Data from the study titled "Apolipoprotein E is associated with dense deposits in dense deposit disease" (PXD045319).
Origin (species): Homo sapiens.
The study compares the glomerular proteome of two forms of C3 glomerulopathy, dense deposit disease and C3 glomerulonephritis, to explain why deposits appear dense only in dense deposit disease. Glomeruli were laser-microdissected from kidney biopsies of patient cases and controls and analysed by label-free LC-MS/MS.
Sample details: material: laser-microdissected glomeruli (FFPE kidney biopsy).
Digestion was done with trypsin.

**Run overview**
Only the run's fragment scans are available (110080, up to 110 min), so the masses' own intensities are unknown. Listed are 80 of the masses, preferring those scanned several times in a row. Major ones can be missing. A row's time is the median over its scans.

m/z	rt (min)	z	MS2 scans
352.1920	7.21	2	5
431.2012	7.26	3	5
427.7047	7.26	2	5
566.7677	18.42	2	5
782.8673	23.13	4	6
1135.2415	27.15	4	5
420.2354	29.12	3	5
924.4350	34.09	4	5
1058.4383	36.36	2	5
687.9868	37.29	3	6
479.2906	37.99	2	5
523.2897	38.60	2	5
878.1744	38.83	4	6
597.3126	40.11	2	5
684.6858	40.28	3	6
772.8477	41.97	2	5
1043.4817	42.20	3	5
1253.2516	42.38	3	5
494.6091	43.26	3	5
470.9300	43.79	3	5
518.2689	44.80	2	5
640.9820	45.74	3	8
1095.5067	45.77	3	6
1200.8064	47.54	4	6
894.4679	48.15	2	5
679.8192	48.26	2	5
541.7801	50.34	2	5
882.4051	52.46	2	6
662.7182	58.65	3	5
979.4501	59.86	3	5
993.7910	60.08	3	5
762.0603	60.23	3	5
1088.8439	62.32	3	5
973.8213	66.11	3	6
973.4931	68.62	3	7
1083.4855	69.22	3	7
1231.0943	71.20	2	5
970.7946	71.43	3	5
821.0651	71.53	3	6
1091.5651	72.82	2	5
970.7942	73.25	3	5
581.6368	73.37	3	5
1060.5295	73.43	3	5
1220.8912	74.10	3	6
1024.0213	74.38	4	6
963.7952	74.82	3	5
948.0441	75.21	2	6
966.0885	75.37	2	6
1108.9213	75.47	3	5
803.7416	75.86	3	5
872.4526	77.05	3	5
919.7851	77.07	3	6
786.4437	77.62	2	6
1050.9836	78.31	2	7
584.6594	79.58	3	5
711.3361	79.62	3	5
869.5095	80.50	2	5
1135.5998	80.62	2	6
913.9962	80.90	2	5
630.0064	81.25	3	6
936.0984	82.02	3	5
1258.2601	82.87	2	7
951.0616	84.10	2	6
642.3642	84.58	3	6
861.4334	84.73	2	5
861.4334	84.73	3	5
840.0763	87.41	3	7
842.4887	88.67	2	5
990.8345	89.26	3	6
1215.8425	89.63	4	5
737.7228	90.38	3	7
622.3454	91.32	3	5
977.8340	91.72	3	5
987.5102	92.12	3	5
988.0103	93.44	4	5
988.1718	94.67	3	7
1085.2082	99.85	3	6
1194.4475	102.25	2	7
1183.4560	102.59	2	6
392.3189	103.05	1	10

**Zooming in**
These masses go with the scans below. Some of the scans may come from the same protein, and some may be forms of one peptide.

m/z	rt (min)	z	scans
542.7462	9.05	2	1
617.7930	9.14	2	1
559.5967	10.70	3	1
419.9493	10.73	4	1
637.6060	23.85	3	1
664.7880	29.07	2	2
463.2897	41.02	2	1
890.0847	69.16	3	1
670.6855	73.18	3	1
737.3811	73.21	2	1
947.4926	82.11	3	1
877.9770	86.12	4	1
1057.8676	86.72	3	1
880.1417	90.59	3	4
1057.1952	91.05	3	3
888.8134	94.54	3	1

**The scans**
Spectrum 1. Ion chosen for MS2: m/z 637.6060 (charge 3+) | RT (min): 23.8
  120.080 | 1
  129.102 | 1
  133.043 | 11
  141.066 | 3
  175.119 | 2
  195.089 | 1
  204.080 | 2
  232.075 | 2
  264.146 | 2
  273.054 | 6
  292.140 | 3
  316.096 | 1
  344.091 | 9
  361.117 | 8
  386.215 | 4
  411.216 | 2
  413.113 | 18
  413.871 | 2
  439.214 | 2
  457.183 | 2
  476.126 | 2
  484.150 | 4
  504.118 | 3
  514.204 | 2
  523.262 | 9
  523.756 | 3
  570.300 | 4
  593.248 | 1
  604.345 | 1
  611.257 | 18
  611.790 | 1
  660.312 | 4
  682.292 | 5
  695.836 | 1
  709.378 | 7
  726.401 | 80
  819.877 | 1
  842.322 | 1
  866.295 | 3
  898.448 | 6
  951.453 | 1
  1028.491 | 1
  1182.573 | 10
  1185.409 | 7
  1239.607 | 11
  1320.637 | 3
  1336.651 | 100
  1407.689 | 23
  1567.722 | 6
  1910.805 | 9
Fragment assignments: 120.080: immonium F | 133.043: immonium C(cam) | 175.119: y1 | 195.089: internal GH | 204.080: internal AC[+57.0215]-28 | 232.075: internal AC[+57.0215] | 273.054: b2 | 292.140: internal PGH | 316.096: a3 | 344.091: b3 | 361.117: internal EAC[+57.0215] | 386.215: y4 | 457.183: internal HFGD | 476.126: a4 | 504.118: b4 | 523.262: y10^2 | 611.257: internal PGHFGD | 611.790: y12-17^2 | 660.312: y13-17^2 | 695.836: y14-17^2 | 709.378: y7-17 | 726.401: y7 | 819.877: y16^2 | 866.295: b8 | 898.448: y9 | 1028.491: y10-17 | 1182.573: y11 | 1185.409: b11 | 1239.607: y12 | 1336.651: y13 | 1407.689: y14 | 1567.722: y15 | 1910.805: precursor
Assignment: C[+39.9949]EAC[+57.0215]APGHFGDPSRPGGR, more likely than not, 75%

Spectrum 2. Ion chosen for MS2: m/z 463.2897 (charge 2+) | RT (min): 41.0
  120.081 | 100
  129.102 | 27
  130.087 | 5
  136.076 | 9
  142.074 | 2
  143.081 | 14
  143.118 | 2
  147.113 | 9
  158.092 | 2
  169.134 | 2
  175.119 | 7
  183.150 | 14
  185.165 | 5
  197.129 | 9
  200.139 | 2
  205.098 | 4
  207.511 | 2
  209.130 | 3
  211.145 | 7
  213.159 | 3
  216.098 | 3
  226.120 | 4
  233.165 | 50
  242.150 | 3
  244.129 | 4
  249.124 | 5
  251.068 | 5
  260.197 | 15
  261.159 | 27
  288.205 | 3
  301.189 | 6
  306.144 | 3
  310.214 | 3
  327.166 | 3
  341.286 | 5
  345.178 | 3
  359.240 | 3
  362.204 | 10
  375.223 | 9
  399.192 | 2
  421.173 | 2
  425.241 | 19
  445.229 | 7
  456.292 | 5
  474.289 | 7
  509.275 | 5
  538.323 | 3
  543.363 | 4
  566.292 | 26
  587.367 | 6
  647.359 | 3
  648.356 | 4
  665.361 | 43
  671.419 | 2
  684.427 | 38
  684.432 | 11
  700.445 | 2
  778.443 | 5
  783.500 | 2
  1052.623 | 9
Fragment assignments: 129.102: y1-18 | 130.087: y1-17 | 143.081: b2 | 147.113: y1 | 242.150: b3 | 260.197: y2 | 375.223: y3 | 474.289: y4 | 587.367: y5 | 684.427: y6 | 783.500: y7
Assignment: AAVPIVN[+0.9840]LK, almost certain, 99%

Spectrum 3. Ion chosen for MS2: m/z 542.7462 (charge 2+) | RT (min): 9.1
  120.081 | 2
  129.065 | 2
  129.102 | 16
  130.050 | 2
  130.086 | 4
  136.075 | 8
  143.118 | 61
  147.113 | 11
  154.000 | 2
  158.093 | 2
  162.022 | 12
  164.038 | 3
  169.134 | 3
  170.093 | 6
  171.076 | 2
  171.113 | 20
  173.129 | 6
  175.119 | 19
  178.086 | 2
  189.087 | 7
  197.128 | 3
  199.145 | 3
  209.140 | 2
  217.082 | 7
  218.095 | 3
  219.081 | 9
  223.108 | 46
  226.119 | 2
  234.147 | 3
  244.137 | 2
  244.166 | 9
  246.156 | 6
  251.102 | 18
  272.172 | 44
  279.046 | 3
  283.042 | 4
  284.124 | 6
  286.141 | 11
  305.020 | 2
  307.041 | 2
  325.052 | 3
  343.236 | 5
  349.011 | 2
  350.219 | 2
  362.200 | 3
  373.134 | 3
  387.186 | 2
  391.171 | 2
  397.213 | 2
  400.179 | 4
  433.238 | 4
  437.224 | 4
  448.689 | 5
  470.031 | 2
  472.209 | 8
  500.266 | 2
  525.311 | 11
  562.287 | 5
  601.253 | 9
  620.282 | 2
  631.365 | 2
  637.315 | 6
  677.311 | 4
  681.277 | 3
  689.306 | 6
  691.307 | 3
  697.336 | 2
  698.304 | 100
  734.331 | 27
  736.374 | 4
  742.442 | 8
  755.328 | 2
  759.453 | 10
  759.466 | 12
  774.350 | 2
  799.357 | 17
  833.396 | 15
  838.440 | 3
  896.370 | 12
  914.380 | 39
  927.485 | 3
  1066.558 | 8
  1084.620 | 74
Fragment assignments: 143.118: a2 | 158.093: y1-17 | 171.113: b2 | 175.119: y1 | 286.141: b3 | 387.186: b4 | 391.171: y6-18^2 | 400.179: y6^2 | 448.689: y7-18^2 | 472.209: y3 | 601.253: y4 | 681.277: y5-17 | 698.304: y5 | 799.357: y6 | 896.370: y7-18 | 914.380: y7
Assignment: GIDTPQ[+0.9840]C[+57.0215]HR, almost certain, 99%

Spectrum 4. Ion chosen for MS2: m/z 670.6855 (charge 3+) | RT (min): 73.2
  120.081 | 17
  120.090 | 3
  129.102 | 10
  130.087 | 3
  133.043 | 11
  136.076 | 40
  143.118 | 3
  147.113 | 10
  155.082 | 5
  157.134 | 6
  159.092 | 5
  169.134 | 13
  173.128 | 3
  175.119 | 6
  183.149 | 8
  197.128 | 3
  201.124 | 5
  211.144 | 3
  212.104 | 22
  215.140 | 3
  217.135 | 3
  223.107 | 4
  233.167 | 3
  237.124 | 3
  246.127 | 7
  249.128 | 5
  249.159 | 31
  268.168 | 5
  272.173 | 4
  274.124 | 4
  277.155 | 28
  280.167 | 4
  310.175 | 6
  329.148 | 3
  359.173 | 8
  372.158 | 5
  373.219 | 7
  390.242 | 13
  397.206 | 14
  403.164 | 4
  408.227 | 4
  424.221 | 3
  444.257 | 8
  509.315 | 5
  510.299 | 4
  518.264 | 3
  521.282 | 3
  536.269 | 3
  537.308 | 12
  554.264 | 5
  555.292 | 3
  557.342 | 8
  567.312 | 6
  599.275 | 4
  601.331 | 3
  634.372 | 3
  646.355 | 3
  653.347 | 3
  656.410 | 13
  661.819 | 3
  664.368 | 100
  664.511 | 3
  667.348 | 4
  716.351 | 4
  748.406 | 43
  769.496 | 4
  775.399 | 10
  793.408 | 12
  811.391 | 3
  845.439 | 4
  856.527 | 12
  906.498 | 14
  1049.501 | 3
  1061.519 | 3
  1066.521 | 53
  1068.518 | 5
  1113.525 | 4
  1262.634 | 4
Fragment assignments: 120.081: immonium F | 129.102: y1-18 | 130.087: y1-17 | 133.043: immonium C(cam) | 136.076: immonium Y | 147.113: y1 | 155.082: internal PG | 169.134: internal PV-28 | 173.128: internal IS-28 | 197.128: internal PV | 201.124: internal IS | 212.104: internal PN | 246.127: internal C[+57.0215]L-28 | 249.159: a2 | 268.168: internal PGI | 274.124: internal C[+57.0215]L | 277.155: b2 | 310.175: y2 | 359.173: internal FPN | 390.242: b3 | 397.206: y3 | 403.164: internal C[+57.0215]LE | 408.227: internal PNPV | 509.315: a4 | 510.299: y4 | 518.264: internal PGISY | 537.308: b4 | 567.312: y5 | 634.372: b5 | 646.355: y6-18 | 664.368: y6 | 748.406: b6 | 775.399: y7-18 | 793.408: y7 | 845.439: b7 | 906.498: y8 | 1049.501: y9-17 | 1066.521: y9 | 1262.634: y11
Assignment: YLIFPNPVC[+57.0215]LEPGISYK, almost certain, 99%

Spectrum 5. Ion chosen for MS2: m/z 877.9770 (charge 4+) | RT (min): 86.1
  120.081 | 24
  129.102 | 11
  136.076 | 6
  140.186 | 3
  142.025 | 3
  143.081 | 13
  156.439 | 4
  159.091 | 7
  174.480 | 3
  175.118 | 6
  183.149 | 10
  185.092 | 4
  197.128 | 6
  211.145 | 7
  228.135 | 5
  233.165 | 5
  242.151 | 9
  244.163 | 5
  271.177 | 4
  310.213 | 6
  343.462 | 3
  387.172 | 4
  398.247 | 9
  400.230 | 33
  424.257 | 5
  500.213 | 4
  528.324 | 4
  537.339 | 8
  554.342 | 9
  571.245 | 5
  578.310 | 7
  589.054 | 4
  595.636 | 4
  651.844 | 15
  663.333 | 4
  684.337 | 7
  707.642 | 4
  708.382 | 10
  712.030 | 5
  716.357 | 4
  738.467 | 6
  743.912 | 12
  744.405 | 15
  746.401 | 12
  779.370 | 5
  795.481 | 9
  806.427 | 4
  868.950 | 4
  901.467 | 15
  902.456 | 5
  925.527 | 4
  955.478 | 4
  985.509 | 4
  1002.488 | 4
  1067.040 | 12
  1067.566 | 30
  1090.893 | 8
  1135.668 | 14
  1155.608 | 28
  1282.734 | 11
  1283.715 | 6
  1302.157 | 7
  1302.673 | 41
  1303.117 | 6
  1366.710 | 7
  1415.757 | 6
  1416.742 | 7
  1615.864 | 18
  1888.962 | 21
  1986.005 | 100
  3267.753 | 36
Relative to scan 2, this peptide measures about 2583.31 Da heavier. Recurring here: that scan's b2 and b3. Shifted by that mass: that scan's y6 to 3267.753 (y30 here).
Fragment assignments: 120.081: immonium F | 143.081: b2 | 159.091: immonium W | 175.118: y1 | 183.149: internal PI-28 | 185.092: internal PS | 197.128: internal VP | 211.145: internal PI | 228.135: internal NL | 242.151: b3 | 310.213: internal VPI | 398.247: y8^2 | 400.230: y4 | 424.257: internal PIVN | 500.213: internal PSWE | 528.324: y5 | 537.339: internal PIVNL | 578.310: y12^2 | 651.844: y13^2 | 684.337: internal PSWEAL | 708.382: y14^2 | 738.467: y7 | 743.912: y15^2 | 795.481: y8 | 901.467: y17^2 | 1067.040: y20^2 | 1155.608: y12 | 1302.157: y24^2 | 1302.673: y13 | 1415.757: y14 | 1615.864: y16 | 1888.962: y18 | 1986.005: y19 | 3267.753: y30
Assignment: AAVPIVNLKDELLFPSWEALFSGSEGPLKPGAR, almost certain, 99%

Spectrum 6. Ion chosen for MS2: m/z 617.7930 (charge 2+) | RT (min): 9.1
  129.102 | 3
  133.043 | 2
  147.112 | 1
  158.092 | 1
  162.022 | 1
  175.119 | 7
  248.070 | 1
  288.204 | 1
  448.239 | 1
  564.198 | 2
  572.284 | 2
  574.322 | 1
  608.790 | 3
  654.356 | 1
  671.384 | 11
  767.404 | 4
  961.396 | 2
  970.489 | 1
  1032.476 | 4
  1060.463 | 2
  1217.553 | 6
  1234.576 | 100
Fragment assignments: 133.043: a1 | 158.092: y1-17 | 175.119: y1 | 248.070: b2 | 564.198: b4 | 574.322: y6 | 608.790: precursor-18^2 | 654.356: y7-17 | 671.384: y7 | 961.396: b9 | 970.489: y9-17 | 1032.476: a10 | 1060.463: b10 | 1234.576: precursor
Assignment: C[+57.0215]SC[+57.0215]RPGVSGVR, almost certain, 99%

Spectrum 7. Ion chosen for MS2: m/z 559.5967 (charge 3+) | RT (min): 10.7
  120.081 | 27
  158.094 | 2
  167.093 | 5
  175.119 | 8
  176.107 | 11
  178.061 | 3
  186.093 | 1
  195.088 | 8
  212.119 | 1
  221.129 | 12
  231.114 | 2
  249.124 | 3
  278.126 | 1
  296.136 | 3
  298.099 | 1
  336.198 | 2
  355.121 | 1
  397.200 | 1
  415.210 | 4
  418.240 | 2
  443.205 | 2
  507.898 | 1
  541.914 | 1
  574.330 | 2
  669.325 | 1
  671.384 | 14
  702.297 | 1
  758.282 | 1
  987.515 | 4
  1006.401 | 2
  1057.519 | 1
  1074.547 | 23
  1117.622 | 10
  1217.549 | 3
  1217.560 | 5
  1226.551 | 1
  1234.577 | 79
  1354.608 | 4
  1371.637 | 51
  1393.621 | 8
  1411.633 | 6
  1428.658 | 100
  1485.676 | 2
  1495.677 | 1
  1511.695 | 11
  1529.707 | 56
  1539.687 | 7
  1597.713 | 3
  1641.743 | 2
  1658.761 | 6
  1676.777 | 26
Compared with scan 6, the neutral mass is about 442.20 Da heavier. Recurring here: scan 6's y1, y6 and y7. Moved by the same mass: scan 6's b4 to 1006.401 (b8 here).
Fragment assignments: 120.081: immonium F | 158.094: y1-17 | 167.093: internal GH-28 | 175.119: y1 | 195.088: internal GH | 221.129: a2 | 231.114: b2-18 | 249.124: b2 | 278.126: internal TGH-18 | 296.136: internal TGH | 298.099: internal HC[+57.0215] | 336.198: y7^2 | 355.121: internal GHC[+57.0215] | 415.210: a4 | 418.240: y4 | 443.205: b4 | 574.330: y6 | 671.384: y7 | 702.297: b13^2 | 987.515: y9 | 1006.401: b8 | 1057.519: y10-17 | 1074.547: y10 | 1217.549: y11-17 | 1234.577: y11 | 1354.608: y12-17 | 1371.637: y12 | 1411.633: y13-17 | 1428.658: y13 | 1511.695: y14-18 | 1529.707: y14 | 1676.777: precursor
Assignment: FTGHC[+57.0215]SC[+57.0215]RPGVSGVR, almost certain, 99%

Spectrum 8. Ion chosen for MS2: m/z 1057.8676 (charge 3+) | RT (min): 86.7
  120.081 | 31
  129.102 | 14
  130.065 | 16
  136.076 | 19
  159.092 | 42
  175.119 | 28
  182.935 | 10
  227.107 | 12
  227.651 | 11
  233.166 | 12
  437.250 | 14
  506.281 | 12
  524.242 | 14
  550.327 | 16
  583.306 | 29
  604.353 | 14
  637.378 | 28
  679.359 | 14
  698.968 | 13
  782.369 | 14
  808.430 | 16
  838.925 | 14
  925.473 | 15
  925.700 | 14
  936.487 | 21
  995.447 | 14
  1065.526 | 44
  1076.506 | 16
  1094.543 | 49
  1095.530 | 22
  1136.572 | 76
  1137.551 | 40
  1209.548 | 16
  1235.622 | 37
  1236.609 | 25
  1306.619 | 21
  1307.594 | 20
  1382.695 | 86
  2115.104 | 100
Fragment assignments: 120.081: immonium F | 136.076: immonium Y | 159.092: immonium W | 175.119: y1 | 437.250: y3 | 550.327: y4 | 782.369: b14^2 | 808.430: y6 | 838.925: b15^2 | 936.487: y7 | 995.447: b9 | 1065.526: y8 | 1076.506: b10-18 | 1094.543: b10 | 1136.572: y9 | 1235.622: y10 | 1382.695: y11
Assignment: QAMLGQ[+0.9840]VHEVPEGWLIFVAEQEELYVR, about even, 55%; else Q[+0.9840]AMLGQVHEVPEGWLIFVAEQEELYVR, less likely, 35%
These differ only in where the modification sits.

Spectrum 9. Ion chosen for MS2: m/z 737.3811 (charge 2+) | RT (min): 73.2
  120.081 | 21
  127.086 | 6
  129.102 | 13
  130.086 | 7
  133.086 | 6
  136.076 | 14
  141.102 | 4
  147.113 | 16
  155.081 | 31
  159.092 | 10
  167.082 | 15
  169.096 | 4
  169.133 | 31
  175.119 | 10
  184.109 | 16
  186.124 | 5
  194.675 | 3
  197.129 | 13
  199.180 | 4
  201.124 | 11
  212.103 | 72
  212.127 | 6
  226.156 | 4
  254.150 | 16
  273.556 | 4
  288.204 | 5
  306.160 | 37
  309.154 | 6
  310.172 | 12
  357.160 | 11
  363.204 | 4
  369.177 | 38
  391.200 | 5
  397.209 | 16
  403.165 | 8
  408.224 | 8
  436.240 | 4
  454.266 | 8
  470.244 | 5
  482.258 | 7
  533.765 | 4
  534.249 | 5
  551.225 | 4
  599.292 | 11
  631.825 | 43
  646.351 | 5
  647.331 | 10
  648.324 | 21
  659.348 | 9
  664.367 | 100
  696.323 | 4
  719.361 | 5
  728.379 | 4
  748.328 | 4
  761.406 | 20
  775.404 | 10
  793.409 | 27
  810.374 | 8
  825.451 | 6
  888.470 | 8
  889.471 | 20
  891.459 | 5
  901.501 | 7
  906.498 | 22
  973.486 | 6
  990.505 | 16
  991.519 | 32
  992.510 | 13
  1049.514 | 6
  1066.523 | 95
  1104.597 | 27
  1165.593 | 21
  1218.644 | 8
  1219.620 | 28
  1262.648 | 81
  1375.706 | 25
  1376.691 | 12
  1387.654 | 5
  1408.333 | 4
Relative to scan 4, this peptide measures about 536.29 Da lighter. The peaks in common include that scan's y1, y3, y6, y7, y8, y9 and y11. Moved by the same mass: scan 4's b7 to 309.154 (b3 here).
Fragment assignments: 127.086: internal PG-28 | 129.102: y1-18 | 130.086: y1-17 | 136.076: immonium Y | 147.113: y1 | 155.081: internal PG | 169.133: internal PV-28 | 184.109: a2 | 197.129: internal PV | 201.124: internal IS | 212.103: b2 | 309.154: b3 | 357.160: internal PVC[+57.0215] | 391.200: b4-17 | 397.209: y3 | 403.165: internal C[+57.0215]LE | 408.224: b4 | 470.244: internal PVC[+57.0215]L | 533.765: y9^2 | 551.225: b5-17 | 631.825: y11^2 | 646.351: y6-18 | 664.367: y6 | 775.404: y7-18 | 793.409: y7 | 810.374: b7 | 889.471: y8-17 | 906.498: y8 | 1066.523: y9 | 1165.593: y10 | 1262.648: y11 | 1376.691: y12
Assignment: PNPVC[+57.0215]LEPGISYK, highly likely, 90%

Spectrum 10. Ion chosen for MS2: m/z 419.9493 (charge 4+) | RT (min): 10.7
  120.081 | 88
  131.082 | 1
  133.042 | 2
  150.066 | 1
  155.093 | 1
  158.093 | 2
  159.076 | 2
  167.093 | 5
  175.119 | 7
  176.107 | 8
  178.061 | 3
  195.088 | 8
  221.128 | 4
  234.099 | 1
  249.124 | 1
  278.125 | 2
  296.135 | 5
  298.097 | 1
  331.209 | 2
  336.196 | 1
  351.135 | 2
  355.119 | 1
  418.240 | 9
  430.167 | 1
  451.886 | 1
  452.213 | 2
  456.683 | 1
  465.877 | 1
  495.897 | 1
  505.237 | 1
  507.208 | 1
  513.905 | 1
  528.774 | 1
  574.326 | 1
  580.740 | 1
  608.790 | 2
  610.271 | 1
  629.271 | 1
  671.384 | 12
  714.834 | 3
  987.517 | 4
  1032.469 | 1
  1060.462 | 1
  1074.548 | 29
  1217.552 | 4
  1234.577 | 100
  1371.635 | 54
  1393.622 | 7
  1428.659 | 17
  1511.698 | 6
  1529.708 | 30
Same neutral mass as scan 7, in a different charge state and at about the same time. The peaks in common include scan 7's y7, y7^2, y9, y10, y11, y12, y13 and y14.
Fragment assignments: 120.081: immonium F | 131.082: internal TG-28 | 133.042: immonium C(cam) | 158.093: y1-17 | 159.076: internal TG | 167.093: internal GH-28 | 175.119: y1 | 195.088: internal GH | 221.128: a2 | 249.124: b2 | 278.125: internal TGH-18 | 296.135: internal TGH | 298.097: internal HC[+57.0215] | 331.209: y3 | 336.196: y7^2 | 355.119: internal GHC[+57.0215] | 418.240: y4 | 528.774: y10-18^2 | 574.326: y6 | 580.740: b10^2 | 608.790: y11-18^2 | 671.384: y7 | 714.834: y13^2 | 987.517: y9 | 1074.548: y10 | 1217.552: y11-17 | 1234.577: y11 | 1371.635: y12 | 1428.659: y13 | 1511.698: y14-18 | 1529.708: y14
Assignment: FTGHC[+57.0215]SC[+57.0215]RPGVSGVR, almost certain, 99%

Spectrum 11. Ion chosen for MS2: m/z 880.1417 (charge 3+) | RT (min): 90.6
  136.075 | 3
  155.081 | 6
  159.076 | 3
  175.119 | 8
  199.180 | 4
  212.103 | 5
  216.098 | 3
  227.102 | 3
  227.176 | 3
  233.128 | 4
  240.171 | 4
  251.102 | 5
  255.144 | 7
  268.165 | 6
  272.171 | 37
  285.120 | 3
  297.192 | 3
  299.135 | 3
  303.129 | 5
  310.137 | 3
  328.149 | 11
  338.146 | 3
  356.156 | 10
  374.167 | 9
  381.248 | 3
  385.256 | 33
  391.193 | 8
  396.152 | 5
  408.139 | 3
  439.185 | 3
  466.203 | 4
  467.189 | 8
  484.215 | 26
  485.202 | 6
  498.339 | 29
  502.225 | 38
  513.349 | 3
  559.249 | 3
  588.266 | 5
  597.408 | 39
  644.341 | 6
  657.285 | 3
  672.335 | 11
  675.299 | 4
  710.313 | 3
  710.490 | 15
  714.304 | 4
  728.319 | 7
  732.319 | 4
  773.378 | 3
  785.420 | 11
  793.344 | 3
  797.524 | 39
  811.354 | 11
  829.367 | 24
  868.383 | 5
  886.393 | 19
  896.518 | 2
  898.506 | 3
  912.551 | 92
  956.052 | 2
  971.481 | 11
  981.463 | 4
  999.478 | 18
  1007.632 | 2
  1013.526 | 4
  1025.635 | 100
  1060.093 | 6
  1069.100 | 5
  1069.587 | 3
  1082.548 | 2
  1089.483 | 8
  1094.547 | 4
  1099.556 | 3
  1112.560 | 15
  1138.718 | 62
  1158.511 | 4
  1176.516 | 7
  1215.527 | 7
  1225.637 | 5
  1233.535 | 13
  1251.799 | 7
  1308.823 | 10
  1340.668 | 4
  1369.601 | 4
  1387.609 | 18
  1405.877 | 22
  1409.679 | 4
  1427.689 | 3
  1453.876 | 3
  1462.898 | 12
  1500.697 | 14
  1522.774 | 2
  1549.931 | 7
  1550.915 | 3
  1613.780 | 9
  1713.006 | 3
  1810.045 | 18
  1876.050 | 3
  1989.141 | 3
Fragment assignments: 136.075: immonium Y | 155.081: internal GP | 159.076: b2 | 175.119: y1 | 199.180: internal LL-28 | 212.103: internal GPG | 216.098: b3 | 227.102: internal PE | 227.176: internal LL | 251.102: internal YS | 255.144: y2-17 | 268.165: internal PGL | 272.171: y2 | 285.120: b4-18 | 299.135: internal SGPG | 303.129: b4 | 310.137: internal PET-18 | 328.149: internal PET | 356.156: b5-18 | 374.167: b5 | 381.248: internal PGLL | 385.256: y3 | 484.215: b6-18 | 485.202: b6-17 | 498.339: y4 | 502.225: b6 | 559.249: internal PYSGPG | 588.266: internal PETPY | 597.408: y5 | 675.299: internal PETPYS | 710.313: b8-18 | 710.490: y6 | 728.319: b8 | 797.524: y7 | 811.354: b9-18 | 829.367: b9 | 896.518: y17-18^2 | 912.551: y8 | 956.052: y18^2 | 1007.632: y9-18 | 1025.635: y9 | 1060.093: y20-18^2 | 1069.100: y20^2 | 1089.483: b11 | 1138.718: y10 | 1158.511: b12-18 | 1176.516: b12 | 1215.527: b13-18 | 1233.535: b13 | 1251.799: y11 | 1308.823: y12 | 1369.601: b15-18 | 1387.609: b15 | 1405.877: y13 | 1462.898: y14 | 1500.697: b16 | 1549.931: y15 | 1613.780: b17 | 1713.006: y16 | 1810.045: y17
Assignment: TGGSAQPETPYSGPGLLIDSLVLLPR, almost certain, 99%

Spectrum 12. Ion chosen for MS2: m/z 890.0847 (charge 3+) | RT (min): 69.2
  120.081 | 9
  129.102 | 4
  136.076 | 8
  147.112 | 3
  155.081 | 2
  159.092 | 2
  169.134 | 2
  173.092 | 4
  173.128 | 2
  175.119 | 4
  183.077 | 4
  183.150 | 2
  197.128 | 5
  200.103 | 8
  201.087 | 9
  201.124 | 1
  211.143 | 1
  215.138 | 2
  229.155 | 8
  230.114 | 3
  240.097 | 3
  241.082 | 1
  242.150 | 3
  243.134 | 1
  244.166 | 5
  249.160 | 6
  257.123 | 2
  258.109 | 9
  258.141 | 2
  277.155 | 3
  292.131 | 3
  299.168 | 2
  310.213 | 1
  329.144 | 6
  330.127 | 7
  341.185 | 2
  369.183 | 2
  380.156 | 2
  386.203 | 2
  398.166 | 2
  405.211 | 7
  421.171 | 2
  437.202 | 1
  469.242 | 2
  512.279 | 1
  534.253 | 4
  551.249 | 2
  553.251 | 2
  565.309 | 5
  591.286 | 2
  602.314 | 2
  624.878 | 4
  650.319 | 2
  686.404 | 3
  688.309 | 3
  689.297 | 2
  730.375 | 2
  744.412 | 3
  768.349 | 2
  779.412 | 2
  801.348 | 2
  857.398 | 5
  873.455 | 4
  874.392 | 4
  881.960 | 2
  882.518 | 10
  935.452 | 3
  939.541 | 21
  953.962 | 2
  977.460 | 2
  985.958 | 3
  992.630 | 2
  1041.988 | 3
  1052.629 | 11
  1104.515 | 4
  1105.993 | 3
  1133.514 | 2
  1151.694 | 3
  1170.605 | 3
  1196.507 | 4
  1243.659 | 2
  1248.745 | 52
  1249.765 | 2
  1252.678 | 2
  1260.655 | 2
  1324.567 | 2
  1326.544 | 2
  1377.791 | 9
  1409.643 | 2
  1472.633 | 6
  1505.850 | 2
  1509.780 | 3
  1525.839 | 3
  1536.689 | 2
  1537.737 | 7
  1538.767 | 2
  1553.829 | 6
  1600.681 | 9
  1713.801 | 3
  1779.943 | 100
Fragment assignments: none
Assignment: no peptide assigned

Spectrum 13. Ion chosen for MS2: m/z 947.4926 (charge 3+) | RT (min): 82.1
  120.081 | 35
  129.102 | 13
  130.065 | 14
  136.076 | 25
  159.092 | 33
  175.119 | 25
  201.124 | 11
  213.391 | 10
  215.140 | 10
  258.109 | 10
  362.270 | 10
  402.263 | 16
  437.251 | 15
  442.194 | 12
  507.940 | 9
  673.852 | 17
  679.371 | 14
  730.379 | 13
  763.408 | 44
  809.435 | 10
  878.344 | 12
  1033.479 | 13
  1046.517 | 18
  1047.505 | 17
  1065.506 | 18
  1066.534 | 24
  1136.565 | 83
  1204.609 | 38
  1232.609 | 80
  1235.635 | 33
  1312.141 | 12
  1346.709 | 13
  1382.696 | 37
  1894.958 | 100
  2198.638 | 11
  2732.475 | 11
Fragment assignments: 120.081: immonium F | 136.076: immonium Y | 159.092: immonium W | 175.119: y1 | 258.109: internal EQ | 437.251: y3 | 679.371: y5 | 763.408: b7 | 1046.517: b10 | 1047.505: y8-18 | 1065.506: y8 | 1136.565: y9 | 1204.609: a11 | 1232.609: b11 | 1235.635: y10 | 1382.696: y11
Assignment: LGQVHEVPEGWLIFVAEQEELYVR, highly likely, 90%

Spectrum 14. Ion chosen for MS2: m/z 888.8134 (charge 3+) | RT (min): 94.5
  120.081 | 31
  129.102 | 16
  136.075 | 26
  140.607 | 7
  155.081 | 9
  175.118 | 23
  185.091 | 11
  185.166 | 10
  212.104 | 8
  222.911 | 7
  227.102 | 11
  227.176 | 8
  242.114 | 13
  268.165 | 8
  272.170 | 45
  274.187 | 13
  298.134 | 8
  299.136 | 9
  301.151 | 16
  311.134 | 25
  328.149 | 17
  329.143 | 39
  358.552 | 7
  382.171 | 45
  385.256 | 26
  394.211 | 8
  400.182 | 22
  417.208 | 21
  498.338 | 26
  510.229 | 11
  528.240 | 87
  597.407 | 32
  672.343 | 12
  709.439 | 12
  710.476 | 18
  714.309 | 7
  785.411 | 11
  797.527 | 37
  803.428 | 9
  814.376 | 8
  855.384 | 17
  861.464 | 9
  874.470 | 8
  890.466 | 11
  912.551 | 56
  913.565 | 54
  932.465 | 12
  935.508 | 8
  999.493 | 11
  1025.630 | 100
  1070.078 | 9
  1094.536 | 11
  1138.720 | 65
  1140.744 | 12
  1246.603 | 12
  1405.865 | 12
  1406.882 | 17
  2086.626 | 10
Compared with scan 11, this peptide measures about 26.02 Da heavier. The peaks in common include scan 11's y3, y4, y5, y7, y8, y9, y10 and y13. Moved by the same mass: scan 11's b2 to 185.091, b3 to 242.114, b4 to 329.143, b5 to 400.182, b6 to 528.240.
Fragment assignments: 136.075: immonium Y | 155.081: internal GP | 175.118: y1 | 185.091: b2 | 212.104: internal GPG | 227.102: internal PE | 227.176: internal LL | 242.114: b3 | 268.165: internal PGL | 272.170: y2 | 299.136: internal SGPG | 301.151: a4 | 311.134: b4-18 | 328.149: internal PET | 329.143: b4 | 382.171: b5-18 | 385.256: y3 | 400.182: b5 | 498.338: y4 | 510.229: b6-18 | 528.240: b6 | 597.407: y5 | 797.527: y7 | 855.384: b9 | 912.551: y8 | 1025.630: y9 | 1138.720: y10 | 1405.865: y13
Assignment: [+26.0157]-TGGSAQPETPYSGPGLLIDSLVLLPR, highly likely, 90%

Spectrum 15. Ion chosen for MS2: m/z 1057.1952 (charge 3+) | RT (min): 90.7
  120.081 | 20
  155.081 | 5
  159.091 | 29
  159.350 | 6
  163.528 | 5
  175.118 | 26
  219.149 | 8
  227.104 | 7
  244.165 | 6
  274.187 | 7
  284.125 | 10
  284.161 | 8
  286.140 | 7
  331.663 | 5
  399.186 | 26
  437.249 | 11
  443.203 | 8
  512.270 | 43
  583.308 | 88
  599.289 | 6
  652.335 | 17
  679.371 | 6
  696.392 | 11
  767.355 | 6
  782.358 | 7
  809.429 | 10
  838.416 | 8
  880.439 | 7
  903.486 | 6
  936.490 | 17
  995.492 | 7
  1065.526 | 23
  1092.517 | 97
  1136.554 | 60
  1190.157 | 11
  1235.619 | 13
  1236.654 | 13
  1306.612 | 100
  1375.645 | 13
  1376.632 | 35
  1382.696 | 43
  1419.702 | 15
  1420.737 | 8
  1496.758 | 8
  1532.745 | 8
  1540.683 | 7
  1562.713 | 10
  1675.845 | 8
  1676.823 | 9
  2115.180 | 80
Relative to scan 13, this peptide measures about 329.11 Da heavier. Recurring here: scan 13's y1, y3, y5, y8, y9, y10 and y11. Shifted by that mass: that scan's b7 to 1092.517 (b10 here), b10 to 1375.645 (b13 here).
Fragment assignments: 120.081: immonium F | 155.081: a2 | 159.091: immonium W | 175.118: y1 | 274.187: y2 | 284.125: internal PEG | 437.249: y3 | 443.203: b4 | 679.371: y5 | 936.490: y7 | 1065.526: y8 | 1092.517: b10 | 1136.554: y9 | 1235.619: y10 | 1375.645: b13 | 1382.696: y11 | 1420.737: y24^2
Assignment: [-17.0265]-QAM[+15.9949]LGQVHEVPEGWLIFVAEQEELYVR, almost certain, 99%

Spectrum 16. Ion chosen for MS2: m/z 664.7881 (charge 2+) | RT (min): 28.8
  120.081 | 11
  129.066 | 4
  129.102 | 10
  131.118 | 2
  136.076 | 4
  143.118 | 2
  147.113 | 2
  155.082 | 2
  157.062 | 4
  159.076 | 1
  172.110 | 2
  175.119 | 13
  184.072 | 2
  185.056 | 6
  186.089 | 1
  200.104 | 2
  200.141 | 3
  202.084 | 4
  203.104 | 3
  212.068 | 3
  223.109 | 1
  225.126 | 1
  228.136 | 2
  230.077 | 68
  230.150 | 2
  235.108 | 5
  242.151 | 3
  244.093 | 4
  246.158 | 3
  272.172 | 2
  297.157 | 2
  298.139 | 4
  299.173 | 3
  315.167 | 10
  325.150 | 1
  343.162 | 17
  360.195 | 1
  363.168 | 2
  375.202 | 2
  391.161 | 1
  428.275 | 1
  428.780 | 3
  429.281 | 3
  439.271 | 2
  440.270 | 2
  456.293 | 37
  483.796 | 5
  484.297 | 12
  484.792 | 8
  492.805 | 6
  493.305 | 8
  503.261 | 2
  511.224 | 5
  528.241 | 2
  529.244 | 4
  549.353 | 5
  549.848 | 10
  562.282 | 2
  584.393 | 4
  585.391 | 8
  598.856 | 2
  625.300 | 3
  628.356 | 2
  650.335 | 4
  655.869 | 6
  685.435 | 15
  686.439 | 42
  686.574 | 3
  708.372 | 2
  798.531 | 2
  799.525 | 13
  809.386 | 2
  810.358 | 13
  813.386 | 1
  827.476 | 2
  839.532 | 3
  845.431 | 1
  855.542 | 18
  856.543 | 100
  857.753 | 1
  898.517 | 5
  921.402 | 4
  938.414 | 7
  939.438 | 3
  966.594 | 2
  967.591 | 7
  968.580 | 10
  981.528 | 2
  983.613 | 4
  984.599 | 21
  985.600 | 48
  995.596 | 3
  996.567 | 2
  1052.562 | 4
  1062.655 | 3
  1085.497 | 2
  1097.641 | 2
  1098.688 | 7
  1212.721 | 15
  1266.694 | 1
Fragment assignments: 120.081: immonium F | 129.066: b2 | 175.119: y1 | 244.093: b3 | 246.158: y2 | 363.168: a4 | 375.202: y3 | 391.161: b4 | 503.261: y4 | 650.335: y5 | 810.358: y6 | 921.402: y7-17 | 938.414: y7 | 1085.497: y8
Assignment: GADFQC[+57.0215]FQQ[+0.9840]AR, highly likely, 85%; else GADFQC[+57.0215]FQ[+0.9840]QAR, less likely, 5%
These differ only in where the modification sits.

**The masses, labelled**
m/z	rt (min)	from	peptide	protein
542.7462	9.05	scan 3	GIDTPQ[+0.9840]C[+57.0215]HR	LAMB2
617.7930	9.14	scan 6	C[+57.0215]SC[+57.0215]RPGVSGVR	LAMB2
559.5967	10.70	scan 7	FTGHC[+57.0215]SC[+57.0215]RPGVSGVR	LAMB2
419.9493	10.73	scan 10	FTGHC[+57.0215]SC[+57.0215]RPGVSGVR	LAMB2
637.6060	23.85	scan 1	C[+39.9949]EAC[+57.0215]APGHFGDPSRPGGR (uncertain)	LAMB2, if the peptide is right
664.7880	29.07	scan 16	GADFQC[+57.0215]FQQ[+0.9840]AR (site uncertain)	COL18A1
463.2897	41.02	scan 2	AAVPIVN[+0.9840]LK	COL18A1
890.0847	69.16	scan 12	no label	-
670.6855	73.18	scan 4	YLIFPNPVC[+57.0215]LEPGISYK	LAMB2
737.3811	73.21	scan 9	PNPVC[+57.0215]LEPGISYK	LAMB2
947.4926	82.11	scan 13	LGQVHEVPEGWLIFVAEQEELYVR	COL18A1
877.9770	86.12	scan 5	AAVPIVNLKDELLFPSWEALFSGSEGPLKPGAR	COL18A1
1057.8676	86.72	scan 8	QAMLGQ[+0.9840]VHEVPEGWLIFVAEQEELYVR (site uncertain)	COL18A1
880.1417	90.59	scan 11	TGGSAQPETPYSGPGLLIDSLVLLPR	LAMB2
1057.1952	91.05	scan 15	[-17.0265]-QAM[+15.9949]LGQVHEVPEGWLIFVAEQEELYVR	COL18A1
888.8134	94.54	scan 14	[+26.0157]-TGGSAQPETPYSGPGLLIDSLVLLPR	LAMB2

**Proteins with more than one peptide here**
- Scans 2, 5, 8, 13, 15 and 16: 5 peptides of Collagen alpha-1(XVIII) chain (COL18A1, P39060). These scans cover residues 1452-1478, 1599-1609 and 1638-1670 of its 1754 residues.
- Scans 3, 4, 6, 7, 9, 10, 11 and 14: 6 peptides of Laminin subunit beta-2 (LAMB2, P55268). These scans cover residues 674-690, 698-723 and 1149-1172 of its 1798 residues. Scan 1 may belong here too.